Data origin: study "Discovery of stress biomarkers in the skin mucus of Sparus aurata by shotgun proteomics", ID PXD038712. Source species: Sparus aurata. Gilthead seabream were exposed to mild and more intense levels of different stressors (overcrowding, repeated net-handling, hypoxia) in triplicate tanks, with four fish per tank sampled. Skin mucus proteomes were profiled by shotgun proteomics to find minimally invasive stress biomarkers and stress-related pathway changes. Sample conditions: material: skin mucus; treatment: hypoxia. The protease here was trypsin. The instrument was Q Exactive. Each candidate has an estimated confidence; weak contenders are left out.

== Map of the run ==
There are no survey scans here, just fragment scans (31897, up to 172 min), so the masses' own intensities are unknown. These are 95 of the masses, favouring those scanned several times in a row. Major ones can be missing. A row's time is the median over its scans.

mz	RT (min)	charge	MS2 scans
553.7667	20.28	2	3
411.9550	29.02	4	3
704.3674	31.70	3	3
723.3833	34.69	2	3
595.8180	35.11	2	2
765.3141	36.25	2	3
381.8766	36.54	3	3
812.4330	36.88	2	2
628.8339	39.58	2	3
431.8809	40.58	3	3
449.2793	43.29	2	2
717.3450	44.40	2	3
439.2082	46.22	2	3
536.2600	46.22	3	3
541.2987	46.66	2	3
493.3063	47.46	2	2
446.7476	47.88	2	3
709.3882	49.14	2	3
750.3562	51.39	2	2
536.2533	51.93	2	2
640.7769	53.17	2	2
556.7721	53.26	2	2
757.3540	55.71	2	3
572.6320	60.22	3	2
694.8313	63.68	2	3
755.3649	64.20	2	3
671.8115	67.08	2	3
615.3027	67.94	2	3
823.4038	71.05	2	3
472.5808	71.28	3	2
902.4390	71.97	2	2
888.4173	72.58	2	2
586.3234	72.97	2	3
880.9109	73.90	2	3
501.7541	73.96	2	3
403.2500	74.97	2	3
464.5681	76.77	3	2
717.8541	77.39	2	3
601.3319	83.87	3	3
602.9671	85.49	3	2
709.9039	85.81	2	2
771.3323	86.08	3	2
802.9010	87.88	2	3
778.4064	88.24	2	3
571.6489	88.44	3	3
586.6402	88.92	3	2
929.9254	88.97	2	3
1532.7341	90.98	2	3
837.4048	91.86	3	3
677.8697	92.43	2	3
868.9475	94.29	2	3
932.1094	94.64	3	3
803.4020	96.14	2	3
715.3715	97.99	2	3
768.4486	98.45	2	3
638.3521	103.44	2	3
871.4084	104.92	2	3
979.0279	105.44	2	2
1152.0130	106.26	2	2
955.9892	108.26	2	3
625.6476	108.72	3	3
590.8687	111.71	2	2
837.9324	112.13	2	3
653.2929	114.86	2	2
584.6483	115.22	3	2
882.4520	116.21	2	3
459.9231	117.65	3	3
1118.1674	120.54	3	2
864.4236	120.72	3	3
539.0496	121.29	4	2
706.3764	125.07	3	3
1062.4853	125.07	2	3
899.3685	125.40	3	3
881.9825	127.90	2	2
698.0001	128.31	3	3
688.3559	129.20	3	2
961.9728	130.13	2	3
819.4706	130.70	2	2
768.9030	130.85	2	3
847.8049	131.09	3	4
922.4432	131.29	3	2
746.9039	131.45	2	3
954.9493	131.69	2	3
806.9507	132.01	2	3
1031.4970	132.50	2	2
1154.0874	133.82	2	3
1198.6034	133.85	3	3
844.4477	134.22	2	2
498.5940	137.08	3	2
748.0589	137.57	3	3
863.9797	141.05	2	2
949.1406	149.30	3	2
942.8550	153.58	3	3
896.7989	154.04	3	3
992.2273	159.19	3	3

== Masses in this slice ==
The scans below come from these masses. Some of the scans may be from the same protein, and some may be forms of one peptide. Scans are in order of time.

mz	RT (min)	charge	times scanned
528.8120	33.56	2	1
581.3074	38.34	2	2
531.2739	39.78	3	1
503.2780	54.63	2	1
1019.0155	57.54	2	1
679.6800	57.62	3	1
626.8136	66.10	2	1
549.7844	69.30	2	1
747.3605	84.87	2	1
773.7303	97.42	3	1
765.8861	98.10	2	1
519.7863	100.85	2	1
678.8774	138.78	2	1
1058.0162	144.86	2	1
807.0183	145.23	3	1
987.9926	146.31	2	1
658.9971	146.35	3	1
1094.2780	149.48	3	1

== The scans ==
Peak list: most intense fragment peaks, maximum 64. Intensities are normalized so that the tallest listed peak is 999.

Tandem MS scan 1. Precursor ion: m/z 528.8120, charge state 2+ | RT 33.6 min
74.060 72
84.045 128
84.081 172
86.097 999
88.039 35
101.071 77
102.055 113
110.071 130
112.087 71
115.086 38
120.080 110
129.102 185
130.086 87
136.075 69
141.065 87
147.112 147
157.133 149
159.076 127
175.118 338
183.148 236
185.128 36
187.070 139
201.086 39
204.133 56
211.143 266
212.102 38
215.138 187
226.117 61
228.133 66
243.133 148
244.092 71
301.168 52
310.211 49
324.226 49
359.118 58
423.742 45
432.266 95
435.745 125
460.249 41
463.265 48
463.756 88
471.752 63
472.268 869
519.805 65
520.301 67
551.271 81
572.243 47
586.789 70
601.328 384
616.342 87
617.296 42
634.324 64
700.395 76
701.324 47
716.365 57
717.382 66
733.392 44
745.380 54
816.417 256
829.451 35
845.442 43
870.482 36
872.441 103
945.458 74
Possible peptides:
- IPLVSDTRR: 0.99
What each peak is: y1 (175.118); y3 (432.266); y5 (634.324); y6 (733.392); y7²⁺ (423.742); y8²⁺ (472.268); b2 (211.143); b3 (324.226); y5-NH3 (617.296); y6-NH3 (716.365); y7-NH3 (829.451); y8-H2O²⁺ (463.265); y8-NH3²⁺ (463.756); a2 (183.148); precursor-H2O²⁺ (519.805); precursor-NH3²⁺ (520.301); int PLV (310.211); immonium T (74.060); immonium L/I (86.097); immonium D (88.039); immonium R-NH3 (112.087)

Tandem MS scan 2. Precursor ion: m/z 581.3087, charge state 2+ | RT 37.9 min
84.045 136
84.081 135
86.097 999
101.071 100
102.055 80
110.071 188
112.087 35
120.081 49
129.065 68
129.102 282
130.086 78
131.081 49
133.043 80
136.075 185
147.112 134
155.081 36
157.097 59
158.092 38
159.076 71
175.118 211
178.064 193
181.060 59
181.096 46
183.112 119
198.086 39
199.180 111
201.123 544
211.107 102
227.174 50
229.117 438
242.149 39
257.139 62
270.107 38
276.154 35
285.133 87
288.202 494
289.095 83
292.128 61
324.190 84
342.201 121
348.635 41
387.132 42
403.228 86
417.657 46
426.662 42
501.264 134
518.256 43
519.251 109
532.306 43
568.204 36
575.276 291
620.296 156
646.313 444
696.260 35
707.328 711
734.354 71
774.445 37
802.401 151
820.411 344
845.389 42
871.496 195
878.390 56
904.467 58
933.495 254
Possible peptides:
- EVLLSTSQER: 0.99
What each peak is: y1 (175.118); y4 (519.251); y5 (620.296); y6 (707.328); y7 (820.411); y8 (933.495); b2 (229.117); b3 (342.201); y1-NH3 (158.092); y7-H2O (802.401); b2-H2O (211.107); b3-H2O (324.190); a1 (102.055); a2 (201.123); int LL-CO (199.180); int LL (227.174); immonium E-H2O (84.045); immonium L/I (86.097); immonium Q (101.071); immonium R-NH3 (112.087)

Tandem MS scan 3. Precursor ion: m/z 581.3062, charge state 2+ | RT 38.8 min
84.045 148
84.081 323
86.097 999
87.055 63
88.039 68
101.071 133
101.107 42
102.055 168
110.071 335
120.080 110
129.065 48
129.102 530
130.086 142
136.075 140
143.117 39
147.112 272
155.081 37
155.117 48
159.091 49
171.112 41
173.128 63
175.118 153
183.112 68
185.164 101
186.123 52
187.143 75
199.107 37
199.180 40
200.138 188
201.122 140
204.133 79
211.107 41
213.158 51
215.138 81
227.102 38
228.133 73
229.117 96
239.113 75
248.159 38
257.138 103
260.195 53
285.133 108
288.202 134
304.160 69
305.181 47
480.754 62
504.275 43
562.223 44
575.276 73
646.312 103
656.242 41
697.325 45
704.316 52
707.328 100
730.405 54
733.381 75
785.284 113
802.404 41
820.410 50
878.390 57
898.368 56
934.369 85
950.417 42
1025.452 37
Same precursor as scan 2. The peaks in common include scan 2's b2, y1, y6 and y7.
Possible peptides:
- EVLLSTSQER: 0.90
What each peak is: y1 (175.118); y2 (304.160); y6 (707.328); y7 (820.410); b2 (229.117); y7-H2O (802.404); b2-H2O (211.107); a1 (102.055); a2 (201.122); immonium E-H2O (84.045); immonium L/I (86.097); immonium Q (101.071)

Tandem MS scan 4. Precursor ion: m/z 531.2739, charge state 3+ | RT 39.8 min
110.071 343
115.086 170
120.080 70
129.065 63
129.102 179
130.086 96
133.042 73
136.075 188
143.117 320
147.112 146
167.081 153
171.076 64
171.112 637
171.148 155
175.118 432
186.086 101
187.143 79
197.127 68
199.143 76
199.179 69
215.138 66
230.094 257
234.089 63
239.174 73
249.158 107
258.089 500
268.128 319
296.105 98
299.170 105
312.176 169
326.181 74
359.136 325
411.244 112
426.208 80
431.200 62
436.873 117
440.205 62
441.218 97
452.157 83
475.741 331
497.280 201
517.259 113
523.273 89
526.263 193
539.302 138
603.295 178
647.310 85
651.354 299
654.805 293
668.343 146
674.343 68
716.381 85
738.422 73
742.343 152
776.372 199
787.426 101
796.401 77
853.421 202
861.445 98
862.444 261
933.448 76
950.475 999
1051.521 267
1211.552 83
Possible peptides:
- VAIPC(cam)TPGQEQVHR: 0.99
What each peak is: y1 (175.118); y2 (312.176); y3 (411.244); y4 (539.302); y5 (668.343); y7 (853.421); y8 (950.475); y8²⁺ (475.741); y9 (1051.521); y9²⁺ (526.263); y10 (1211.552); y11²⁺ (654.805); y11³⁺ (436.873); b2 (171.112); b8 (796.401); y8-NH3 (933.448); y9-H2O²⁺ (517.259); a2 (143.117); int GQ (186.086); int PC(cam)-CO (230.094); int PC(cam) (258.089); int PC(cam)T (359.136); immonium H (110.071); immonium C(cam) (133.042)

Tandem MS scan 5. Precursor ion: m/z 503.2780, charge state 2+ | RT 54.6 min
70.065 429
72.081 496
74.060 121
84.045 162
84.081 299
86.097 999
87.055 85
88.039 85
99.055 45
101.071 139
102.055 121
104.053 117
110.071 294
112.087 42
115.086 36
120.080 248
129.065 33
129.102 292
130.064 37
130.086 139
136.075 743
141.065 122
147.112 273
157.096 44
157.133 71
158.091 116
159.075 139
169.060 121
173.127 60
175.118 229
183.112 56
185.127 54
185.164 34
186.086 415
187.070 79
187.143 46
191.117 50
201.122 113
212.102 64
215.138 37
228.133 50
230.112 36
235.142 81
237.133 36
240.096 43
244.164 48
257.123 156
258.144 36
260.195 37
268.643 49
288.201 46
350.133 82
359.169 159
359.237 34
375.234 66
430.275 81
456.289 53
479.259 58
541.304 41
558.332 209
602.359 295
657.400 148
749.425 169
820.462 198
Possible peptides:
- ANAFVQSLR: 0.99
What each peak is: y1 (175.118); y2 (288.201); y3 (375.234); y5 (602.359); y6 (749.425); y7 (820.462); b2 (186.086); b3 (257.123); b2-NH3 (169.060); b3-NH3 (240.096); a2 (158.091); immonium V (72.081); immonium Q-NH3 (84.045); immonium L/I (86.097); immonium N (87.055); immonium Q (101.071); immonium R-NH3 (112.087); immonium F (120.080)

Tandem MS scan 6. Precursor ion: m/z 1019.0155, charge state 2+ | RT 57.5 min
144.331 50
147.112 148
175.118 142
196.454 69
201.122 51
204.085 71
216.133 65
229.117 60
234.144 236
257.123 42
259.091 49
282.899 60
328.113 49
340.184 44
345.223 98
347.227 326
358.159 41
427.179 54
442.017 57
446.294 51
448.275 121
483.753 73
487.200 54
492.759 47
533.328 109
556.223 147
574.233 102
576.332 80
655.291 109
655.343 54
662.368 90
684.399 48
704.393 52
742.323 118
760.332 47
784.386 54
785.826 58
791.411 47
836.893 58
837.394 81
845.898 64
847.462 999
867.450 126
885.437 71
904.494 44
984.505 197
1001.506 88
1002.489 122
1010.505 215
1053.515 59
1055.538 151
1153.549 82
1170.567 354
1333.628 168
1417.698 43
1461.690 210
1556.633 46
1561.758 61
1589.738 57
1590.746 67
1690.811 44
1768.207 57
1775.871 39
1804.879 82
Possible peptides:
- RVEAAQETVADYQQTISK: 0.99
What each peak is: y1 (147.112); y2 (234.144); y3 (347.227); y4 (448.275); y5 (576.332); y6 (704.393); y7 (867.450); y9 (1053.515); b6 (655.343); b7 (784.386); b8 (885.437); b9 (984.505); b9²⁺ (492.759); b10 (1055.538); b11 (1170.567); b12 (1333.628); b13 (1461.690); b14 (1589.738); b15 (1690.811); b15²⁺ (845.898); y2-H2O (216.133); b9-H2O²⁺ (483.753); b11-NH3 (1153.549); b15-H2O²⁺ (836.893); b15-NH3²⁺ (837.394); a14 (1561.758); precursor-NH3²⁺ (1010.505); int TV (201.122); int VE (229.117); int QQ (257.123); b14 13C (1590.746)

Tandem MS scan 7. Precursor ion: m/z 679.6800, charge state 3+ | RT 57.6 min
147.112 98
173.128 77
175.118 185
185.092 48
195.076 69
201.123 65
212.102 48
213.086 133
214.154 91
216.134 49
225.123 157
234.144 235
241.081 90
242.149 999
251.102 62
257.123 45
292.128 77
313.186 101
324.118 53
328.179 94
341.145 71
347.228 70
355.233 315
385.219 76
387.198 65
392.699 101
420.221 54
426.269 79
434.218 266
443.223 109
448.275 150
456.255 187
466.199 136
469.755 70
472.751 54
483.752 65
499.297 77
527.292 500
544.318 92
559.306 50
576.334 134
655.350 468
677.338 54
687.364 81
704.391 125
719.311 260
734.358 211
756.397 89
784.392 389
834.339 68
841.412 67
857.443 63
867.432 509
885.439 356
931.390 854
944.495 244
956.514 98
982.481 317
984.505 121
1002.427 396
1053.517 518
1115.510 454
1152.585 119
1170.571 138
Same neutral mass as scan 6, at another charge and at about the same time. Shared peaks include scan 6's b11, y1, y2, y3, y4, y5, y6 and y9.
Possible peptides:
- RVEAAQETVADYQQTISK: 0.99
What each peak is: y1 (147.112); y2 (234.144); y3 (347.228); y4 (448.275); y5 (576.334); y6 (704.391); y8 (982.481); y9 (1053.517); y10 (1152.585); b3 (385.219); b4 (456.255); b5 (527.292); b6 (655.350); b6²⁺ (328.179); b7 (784.392); b7²⁺ (392.699); b8 (885.439); b8²⁺ (443.223); b9 (984.505); b11 (1170.571); y2-H2O (216.134); y5-NH3 (559.306); y6-NH3 (687.364); b8-H2O (867.432); b8-H2O²⁺ (434.218); b9-H2O²⁺ (483.752); a5 (499.297); a7 (756.397); a8 (857.443); a9 (956.514); int TV-CO (173.128); int TV (201.123); int QQ (257.123); int YQ (292.128)
Probable second peptide in the scan: IQIAPDSGGMPDR (2+), giving y1 (175.118); b2 (242.149); b3 (355.233); y3 (387.198); b4 (426.269); y7 (719.311); y8 (834.339); y9 (931.390); y10 (1002.427); y11 (1115.510)

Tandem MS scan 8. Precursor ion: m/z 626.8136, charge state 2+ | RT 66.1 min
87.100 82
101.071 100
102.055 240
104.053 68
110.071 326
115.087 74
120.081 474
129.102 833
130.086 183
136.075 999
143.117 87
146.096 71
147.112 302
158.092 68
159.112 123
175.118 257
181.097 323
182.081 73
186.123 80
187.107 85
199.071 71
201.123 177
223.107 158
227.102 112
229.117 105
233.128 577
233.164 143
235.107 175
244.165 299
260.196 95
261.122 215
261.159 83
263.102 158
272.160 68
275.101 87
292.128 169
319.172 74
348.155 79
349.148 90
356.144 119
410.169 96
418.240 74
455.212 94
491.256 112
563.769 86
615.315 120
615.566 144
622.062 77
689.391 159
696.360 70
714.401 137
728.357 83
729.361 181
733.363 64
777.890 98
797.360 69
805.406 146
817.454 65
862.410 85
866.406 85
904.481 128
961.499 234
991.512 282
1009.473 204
Possible peptides:
- YQGVSLEMTPK: 0.99
What each peak is: y1 (147.112); y2 (244.165); y7 (805.406); y8 (904.481); y9 (961.499); b2 (292.128); b3 (349.148); b9 (1009.473); y1-H2O (129.102); y1-NH3 (130.086); b2-NH3 (275.101); immonium Q (101.071); immonium E (102.055); immonium M (104.053); immonium Y (136.075)

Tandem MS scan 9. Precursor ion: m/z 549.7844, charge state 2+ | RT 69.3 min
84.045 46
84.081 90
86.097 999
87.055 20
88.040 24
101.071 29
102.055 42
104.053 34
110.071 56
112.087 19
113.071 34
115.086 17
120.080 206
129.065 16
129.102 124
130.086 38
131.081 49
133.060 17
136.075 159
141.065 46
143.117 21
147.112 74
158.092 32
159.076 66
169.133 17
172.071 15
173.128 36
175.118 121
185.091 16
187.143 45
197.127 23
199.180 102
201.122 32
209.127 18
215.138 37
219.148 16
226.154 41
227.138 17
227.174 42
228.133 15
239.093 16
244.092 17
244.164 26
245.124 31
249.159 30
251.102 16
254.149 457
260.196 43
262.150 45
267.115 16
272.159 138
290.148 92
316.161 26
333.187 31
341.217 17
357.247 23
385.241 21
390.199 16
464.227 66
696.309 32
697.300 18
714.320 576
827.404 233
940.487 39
Possible peptides:
- GTLLYSMASR: 0.99
What each peak is: y1 (175.118); y2 (262.150); y3 (333.187); y4 (464.227); y6 (714.320); y7 (827.404); y8 (940.487); b2 (159.076); b3 (272.159); b4 (385.241); y1-NH3 (158.092); y2-NH3 (245.124); y3-NH3 (316.161); y6-H2O (696.309); y6-NH3 (697.300); b2-H2O (141.065); b3-H2O (254.149); a2 (131.081); a3 (244.164); a4 (357.247); int TL-CO (187.143); int TL-H2O (197.127); int LL-CO (199.180); int TL (215.138); int LL (227.174); int YS (251.102); immonium L/I (86.097); immonium M (104.053); immonium R-NH3 (112.087); immonium Y (136.075)

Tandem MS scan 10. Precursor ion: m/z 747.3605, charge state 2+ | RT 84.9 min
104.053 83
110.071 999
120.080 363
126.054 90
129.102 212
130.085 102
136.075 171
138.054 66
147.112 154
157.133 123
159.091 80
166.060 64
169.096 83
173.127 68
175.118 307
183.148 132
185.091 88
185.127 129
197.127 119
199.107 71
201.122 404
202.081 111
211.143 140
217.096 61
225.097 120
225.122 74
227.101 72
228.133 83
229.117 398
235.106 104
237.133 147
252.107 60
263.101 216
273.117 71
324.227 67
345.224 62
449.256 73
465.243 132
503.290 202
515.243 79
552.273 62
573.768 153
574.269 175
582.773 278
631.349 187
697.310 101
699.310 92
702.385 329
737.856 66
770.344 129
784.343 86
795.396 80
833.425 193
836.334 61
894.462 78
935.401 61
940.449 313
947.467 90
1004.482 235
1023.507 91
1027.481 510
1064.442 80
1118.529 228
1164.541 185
Possible peptides:
- FDLNGNMAQGTGLR: 0.99
What each peak is: y1 (175.118); y3 (345.224); y5 (503.290); y6 (631.349); y7 (702.385); y8 (833.425); y9 (947.467); y10 (1004.482); y11 (1118.529); b2 (263.101); a2 (235.106); immonium M (104.053); immonium F (120.080)

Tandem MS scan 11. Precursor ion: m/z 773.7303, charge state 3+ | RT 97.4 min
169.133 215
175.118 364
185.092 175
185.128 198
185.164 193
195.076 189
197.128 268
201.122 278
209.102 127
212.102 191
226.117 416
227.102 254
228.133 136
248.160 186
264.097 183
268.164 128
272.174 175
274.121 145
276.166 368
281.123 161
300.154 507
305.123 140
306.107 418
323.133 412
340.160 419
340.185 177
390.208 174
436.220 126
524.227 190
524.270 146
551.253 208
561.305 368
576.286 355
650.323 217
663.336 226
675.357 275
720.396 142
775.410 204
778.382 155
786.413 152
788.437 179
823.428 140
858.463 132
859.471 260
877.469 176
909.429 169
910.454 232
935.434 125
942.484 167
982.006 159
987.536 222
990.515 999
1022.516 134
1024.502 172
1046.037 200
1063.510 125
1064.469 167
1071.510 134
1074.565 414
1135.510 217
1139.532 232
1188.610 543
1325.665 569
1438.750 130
Possible peptides:
- NPQPELTTIHNSGAALVWSQR: 0.99
What each peak is: y1 (175.118); y3 (390.208); y4 (576.286); y5 (675.357); y6 (788.437); y7 (859.471); y9 (987.536); y10 (1074.565); y11 (1188.610); y12 (1325.665); y12²⁺ (663.336); y13 (1438.750); y16²⁺ (877.469); y18²⁺ (990.515); b2 (212.102); b3 (340.160); y18-NH3²⁺ (982.006); y19-NH3²⁺ (1046.037); b2-NH3 (195.076); b3-NH3 (323.133); int AL (185.128); int PQ (226.117); int PE (227.102); int PEL (340.185)

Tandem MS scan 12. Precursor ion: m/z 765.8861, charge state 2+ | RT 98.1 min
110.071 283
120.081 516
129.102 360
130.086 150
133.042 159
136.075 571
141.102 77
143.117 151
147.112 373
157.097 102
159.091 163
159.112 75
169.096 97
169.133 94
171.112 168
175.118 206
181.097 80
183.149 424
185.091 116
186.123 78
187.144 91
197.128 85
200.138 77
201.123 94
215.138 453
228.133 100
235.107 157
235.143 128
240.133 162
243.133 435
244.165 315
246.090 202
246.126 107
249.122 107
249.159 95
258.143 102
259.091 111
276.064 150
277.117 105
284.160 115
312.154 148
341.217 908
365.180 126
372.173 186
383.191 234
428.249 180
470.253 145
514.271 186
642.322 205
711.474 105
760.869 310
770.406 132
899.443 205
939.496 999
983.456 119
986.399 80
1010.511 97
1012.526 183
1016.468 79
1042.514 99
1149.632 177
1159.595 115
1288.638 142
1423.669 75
Possible peptides:
- IEEFLEDNLSPPK: 0.99
What each peak is: y1 (147.112); y2 (244.165); y3 (341.217); y4 (428.249); y7 (770.406); y8 (899.443); y9 (1012.526); y10 (1159.595); y11 (1288.638); b2 (243.133); b3 (372.173); y1-H2O (129.102); y1-NH3 (130.086); a2 (215.138); immonium F (120.081)

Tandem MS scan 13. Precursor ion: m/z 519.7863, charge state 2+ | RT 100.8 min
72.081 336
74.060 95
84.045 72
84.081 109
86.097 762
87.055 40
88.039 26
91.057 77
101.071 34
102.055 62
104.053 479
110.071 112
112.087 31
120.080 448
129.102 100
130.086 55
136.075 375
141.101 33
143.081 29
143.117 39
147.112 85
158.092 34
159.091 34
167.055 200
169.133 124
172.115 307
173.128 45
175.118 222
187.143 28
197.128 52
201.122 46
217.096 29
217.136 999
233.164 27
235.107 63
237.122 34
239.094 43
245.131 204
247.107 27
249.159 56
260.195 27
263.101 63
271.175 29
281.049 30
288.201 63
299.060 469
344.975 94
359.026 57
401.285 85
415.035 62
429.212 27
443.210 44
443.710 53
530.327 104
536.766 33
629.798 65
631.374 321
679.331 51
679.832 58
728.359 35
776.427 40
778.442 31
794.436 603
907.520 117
Possible peptides:
- MLYTELLR: 0.99
What each peak is: y1 (175.118); y2 (288.201); y3 (401.285); y4 (530.327); y5 (631.374); y6 (794.436); y7 (907.520); b2 (245.131); y1-NH3 (158.092); y2-NH3 (271.175); y6-H2O (776.427); a2 (217.136); immonium T (74.060); immonium E-H2O (84.045); immonium L/I (86.097); immonium E (102.055); immonium M (104.053); immonium R-NH3 (112.087); immonium Y (136.075)

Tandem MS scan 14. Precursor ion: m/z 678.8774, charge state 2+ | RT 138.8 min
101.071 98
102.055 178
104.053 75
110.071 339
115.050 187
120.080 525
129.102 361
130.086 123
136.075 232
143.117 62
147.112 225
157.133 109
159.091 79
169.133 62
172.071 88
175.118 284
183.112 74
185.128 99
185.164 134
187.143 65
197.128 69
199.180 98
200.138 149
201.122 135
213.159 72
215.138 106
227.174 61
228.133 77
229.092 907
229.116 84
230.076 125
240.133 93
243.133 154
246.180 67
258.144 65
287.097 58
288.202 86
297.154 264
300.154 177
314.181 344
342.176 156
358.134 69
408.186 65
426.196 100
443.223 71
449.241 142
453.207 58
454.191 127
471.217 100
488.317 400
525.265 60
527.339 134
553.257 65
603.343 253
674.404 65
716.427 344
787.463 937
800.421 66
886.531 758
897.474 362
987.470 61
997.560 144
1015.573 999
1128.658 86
Possible peptides:
- GGNIEVALDSILR: 0.99
What each peak is: y1 (175.118); y2 (288.202); y4 (488.317); y5 (603.343); y6 (716.427); y7 (787.463); y8 (886.531); y9 (1015.573); y10 (1128.658); b2 (115.050); b3 (229.092); b4 (342.176); b5 (471.217); y9-H2O (997.560); b5-H2O (453.207); b5-NH3 (454.191); b6-NH3 (553.257); a4 (314.181); a5 (443.223); int AL-CO (157.133); int GN (172.071); int SI-H2O (183.112); int AL (185.128); int IL-CO (199.180); int NI-CO (200.138); int SI (201.122); int IE-CO (215.138); int IL (227.174); int NI (228.133); int EV (229.116); int IE (243.133); int EVA (300.154); immonium E (102.055)

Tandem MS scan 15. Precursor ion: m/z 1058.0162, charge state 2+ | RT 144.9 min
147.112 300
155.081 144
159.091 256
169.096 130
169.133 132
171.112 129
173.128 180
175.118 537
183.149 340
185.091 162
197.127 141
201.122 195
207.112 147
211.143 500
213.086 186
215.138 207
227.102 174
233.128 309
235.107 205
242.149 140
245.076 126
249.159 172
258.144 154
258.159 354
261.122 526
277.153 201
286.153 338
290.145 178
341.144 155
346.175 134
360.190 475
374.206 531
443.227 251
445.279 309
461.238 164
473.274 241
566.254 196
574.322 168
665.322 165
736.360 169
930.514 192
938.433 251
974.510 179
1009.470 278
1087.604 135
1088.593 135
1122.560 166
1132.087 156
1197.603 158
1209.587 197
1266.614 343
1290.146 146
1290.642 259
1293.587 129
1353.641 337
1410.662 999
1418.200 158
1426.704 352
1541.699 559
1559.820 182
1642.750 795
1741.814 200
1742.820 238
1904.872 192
Possible peptides:
- LPYVTMGSGSLAAMAVFEDR: 0.99
What each peak is: y1 (175.118); y2 (290.145); y4 (566.254); y5 (665.322); y6 (736.360); y8 (938.433); y9 (1009.470); y10 (1122.560); y11 (1209.587); y12 (1266.614); y13 (1353.641); y14 (1410.662); y15 (1541.699); y16 (1642.750); y17 (1741.814); y18 (1904.872); b2 (211.143); b3 (374.206); b4 (473.274); b5 (574.322); a2 (183.149); a4 (445.279); int AV (171.112); int VT-CO (173.128); int VT (201.122); int PY-CO (233.128); int ED (245.076); int GSL (258.144); int PY (261.122); int PYV (360.190); int PYVT (461.238); y17 13C (1742.820)

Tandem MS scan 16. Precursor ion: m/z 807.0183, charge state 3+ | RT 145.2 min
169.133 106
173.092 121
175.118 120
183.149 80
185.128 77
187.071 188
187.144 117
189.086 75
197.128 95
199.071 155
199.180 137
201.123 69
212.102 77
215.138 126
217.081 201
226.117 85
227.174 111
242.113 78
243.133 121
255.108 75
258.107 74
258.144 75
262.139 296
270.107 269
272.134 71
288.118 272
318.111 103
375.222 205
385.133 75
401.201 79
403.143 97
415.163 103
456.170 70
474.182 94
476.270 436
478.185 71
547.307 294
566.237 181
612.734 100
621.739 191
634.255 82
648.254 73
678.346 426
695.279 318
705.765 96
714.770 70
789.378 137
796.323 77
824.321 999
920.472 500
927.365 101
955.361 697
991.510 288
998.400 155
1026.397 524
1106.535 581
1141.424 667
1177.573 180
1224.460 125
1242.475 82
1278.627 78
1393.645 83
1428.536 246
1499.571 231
Possible peptides:
- DRYMEEMADTADAIEMATLDK: 0.99
What each peak is: y2 (262.139); y3 (375.222); y4 (476.270); y5 (547.307); y6 (678.346); y8 (920.472); y9 (991.510); y10 (1106.535); y11 (1177.573); y12 (1278.627); y13 (1393.645); b2 (272.134); b4 (566.237); b5 (695.279); b6 (824.321); b7 (955.361); b7²⁺ (478.185); b8 (1026.397); b9 (1141.424); b10 (1242.475); b10²⁺ (621.739); b12 (1428.536); b12²⁺ (714.770); b13 (1499.571); y7-H2O (789.378); b2-NH3 (255.108); b10-H2O (1224.460); b10-H2O²⁺ (612.734); b11-H2O²⁺ (648.254); b12-H2O²⁺ (705.765); a6 (796.323); a7 (927.365); a8 (998.400); int TA (173.092); int AI (185.128); int AD (187.071); int TL-CO (187.144); int DT-CO (189.086); int TL-H2O (197.128); int DT-H2O (199.071); int TL (215.138); int DT (217.081); int IE (243.133); int ADA (258.107); int ADT-H2O (270.107); int ADT (288.118); int MAD (318.111); int ATLD (401.201); int DTAD (403.143)

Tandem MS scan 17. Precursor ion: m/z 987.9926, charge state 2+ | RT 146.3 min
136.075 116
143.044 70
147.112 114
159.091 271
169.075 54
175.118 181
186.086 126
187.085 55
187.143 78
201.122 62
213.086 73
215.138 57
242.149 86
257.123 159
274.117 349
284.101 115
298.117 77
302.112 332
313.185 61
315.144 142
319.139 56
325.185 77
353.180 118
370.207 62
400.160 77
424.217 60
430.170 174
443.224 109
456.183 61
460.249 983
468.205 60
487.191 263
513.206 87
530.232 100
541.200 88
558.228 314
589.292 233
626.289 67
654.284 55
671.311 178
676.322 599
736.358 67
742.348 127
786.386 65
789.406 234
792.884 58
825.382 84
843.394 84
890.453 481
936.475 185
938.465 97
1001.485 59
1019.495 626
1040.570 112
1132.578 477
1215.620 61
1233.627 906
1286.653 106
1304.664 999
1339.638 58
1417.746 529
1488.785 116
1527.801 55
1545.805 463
Possible peptides:
- DWQGALATLETISEPTSR: 0.99
What each peak is: y1 (175.118); y4 (460.249); y5 (589.292); y6 (676.322); y7 (789.406); y8 (890.453); y9 (1019.495); y10 (1132.578); y11 (1233.627); y12 (1304.664); y13 (1417.746); y14 (1488.785); y15 (1545.805); b2 (302.112); b3 (430.170); b4 (487.191); b5 (558.228); b6 (671.311); b7 (742.348); b8 (843.394); y4-NH3 (443.224); y9-H2O (1001.485); y11-H2O (1215.620); y12-H2O (1286.653); y15-H2O (1527.801); b2-H2O (284.101); b5-NH3 (541.200); b6-NH3 (654.284); b8-H2O (825.382); b9-H2O (938.465); a2 (274.117); a5 (530.232); int QG (186.086); int TL-CO (187.143); int IS (201.122); int TL (215.138); int GAL (242.149); int QGA (257.123); int GALA (313.185); int WQ (315.144); int QGAL (370.207); immonium W (159.091)

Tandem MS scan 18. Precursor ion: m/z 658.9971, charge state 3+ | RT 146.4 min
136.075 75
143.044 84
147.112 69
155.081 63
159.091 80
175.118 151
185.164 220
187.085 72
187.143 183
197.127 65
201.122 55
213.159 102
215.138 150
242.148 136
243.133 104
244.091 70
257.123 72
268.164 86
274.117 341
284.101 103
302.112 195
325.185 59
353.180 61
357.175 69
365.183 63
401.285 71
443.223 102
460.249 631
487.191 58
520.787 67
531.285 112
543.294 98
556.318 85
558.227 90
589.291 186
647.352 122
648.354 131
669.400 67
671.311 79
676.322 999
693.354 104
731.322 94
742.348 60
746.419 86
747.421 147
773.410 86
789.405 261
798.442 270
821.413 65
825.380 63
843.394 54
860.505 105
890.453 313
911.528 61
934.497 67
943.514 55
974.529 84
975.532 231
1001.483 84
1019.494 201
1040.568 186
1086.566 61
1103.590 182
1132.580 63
Same neutral mass as scan 17, in a different charge state and at about the same time. The peaks in common include scan 17's y1, y4, y5, y6, y7, y8, y9 and y10.
Possible peptides:
- DWQGALATLETISEPTSR: 0.99
What each peak is: y1 (175.118); y4 (460.249); y5 (589.291); y6 (676.322); y7 (789.405); y8 (890.453); y9 (1019.494); y10 (1132.580); y15²⁺ (773.410); b2 (302.112); b4 (487.191); b5 (558.227); b6 (671.311); b7 (742.348); b8 (843.394); y4-NH3 (443.223); y9-H2O (1001.483); b2-H2O (284.101); b8-H2O (825.380); a2 (274.117); int TL-CO (187.143); int TL-H2O (197.127); int IS (201.122); int TL (215.138); int GAL (242.148); int LE (243.133); int QGA (257.123); immonium W (159.091)
Probable second peptide in the scan: RTLQGLEIELQSQLSMK (3+), giving y1 (147.112); y3 (365.183); b5 (556.318); b6 (669.400); y6 (693.354); b7 (798.442); y7 (821.413); b8 (911.528); y8 (934.497); b9 (1040.568)

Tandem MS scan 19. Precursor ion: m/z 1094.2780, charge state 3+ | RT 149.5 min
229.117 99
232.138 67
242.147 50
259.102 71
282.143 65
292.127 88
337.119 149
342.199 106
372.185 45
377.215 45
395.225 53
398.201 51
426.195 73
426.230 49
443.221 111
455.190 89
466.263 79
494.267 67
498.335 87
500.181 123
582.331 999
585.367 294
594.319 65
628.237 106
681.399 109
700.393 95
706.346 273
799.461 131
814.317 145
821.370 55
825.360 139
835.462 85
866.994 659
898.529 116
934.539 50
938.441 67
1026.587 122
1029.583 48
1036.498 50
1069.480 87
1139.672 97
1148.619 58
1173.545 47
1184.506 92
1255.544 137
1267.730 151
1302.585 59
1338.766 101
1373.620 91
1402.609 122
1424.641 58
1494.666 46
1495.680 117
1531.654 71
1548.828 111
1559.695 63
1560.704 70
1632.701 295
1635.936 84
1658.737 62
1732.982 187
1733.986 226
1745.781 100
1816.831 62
Possible peptides:
- GPTVAGIASVVQGSPGGLPPSLAGALQVVDSPLLR: 0.90
What each peak is: y4 (498.335); y5 (585.367); y6 (700.393); y7 (799.461); y8 (898.529); y9 (1026.587); y10 (1139.672); y12 (1267.730); y13 (1338.766); y16 (1635.936); y17 (1732.982); y17²⁺ (866.994); b5 (426.230); b18 (1548.828); b10-H2O (835.462); int AGI (242.147); int PPS (282.143); int VQGS (372.185); int LPPS (395.225); int PPSLA (466.263); y17 13C (1733.986)

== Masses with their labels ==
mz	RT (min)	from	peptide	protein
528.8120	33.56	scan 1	IPLVSDTRR	PRDX1
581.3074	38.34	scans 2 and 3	EVLLSTSQER	NADPH oxidase activator 1 (A0A671WS66)
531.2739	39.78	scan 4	VAIPC(cam)TPGQEQVHR	DCTN1
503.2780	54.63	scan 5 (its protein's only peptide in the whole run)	ANAFVQSLR	ASPG (rests on one peptide)
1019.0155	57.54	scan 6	RVEAAQETVADYQQTISK	DCTN1
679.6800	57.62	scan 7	RVEAAQETVADYQQTISK	DCTN1
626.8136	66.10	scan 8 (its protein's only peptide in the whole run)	YQGVSLEMTPK	pum2 (rests on one peptide)
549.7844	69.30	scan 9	GTLLYSMASR	QARS1
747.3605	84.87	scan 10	FDLNGNMAQGTGLR	DCTN1
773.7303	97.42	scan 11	NPQPELTTIHNSGAALVWSQR	jpt1
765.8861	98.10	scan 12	IEEFLEDNLSPPK	CLIC1
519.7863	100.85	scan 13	MLYTELLR	NADPH oxidase activator 1 (A0A671WS66)
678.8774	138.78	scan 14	GGNIEVALDSILR	NADPH oxidase activator 1 (A0A671WS66)
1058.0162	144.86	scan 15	LPYVTMGSGSLAAMAVFEDR	PSMB7
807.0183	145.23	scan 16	DRYMEEMADTADAIEMATLDK	DCTN1
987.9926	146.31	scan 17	DWQGALATLETISEPTSR	NADPH oxidase activator 1 (A0A671WS66)
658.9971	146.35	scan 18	DWQGALATLETISEPTSR	NADPH oxidase activator 1 (A0A671WS66)
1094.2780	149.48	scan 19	GPTVAGIASVVQGSPGGLPPSLAGALQVVDSPLLR	DCTN1

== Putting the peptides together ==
- Scans 2, 3, 13, 14, 17 and 18: 4 peptides of NADPH oxidase activator 1 (A0A671WS66). These scans cover residues 1-8, 21-38, 142-151 and 156-168 of its 337 residues.
- Scans 4, 6, 7, 10, 16 and 19: 5 peptides of Dynactin subunit 1 (DCTN1, A0A671VPS1). These scans cover residues 280-300, 491-508, 619-632, 1041-1075 and 1231-1244 of its 1261 residues.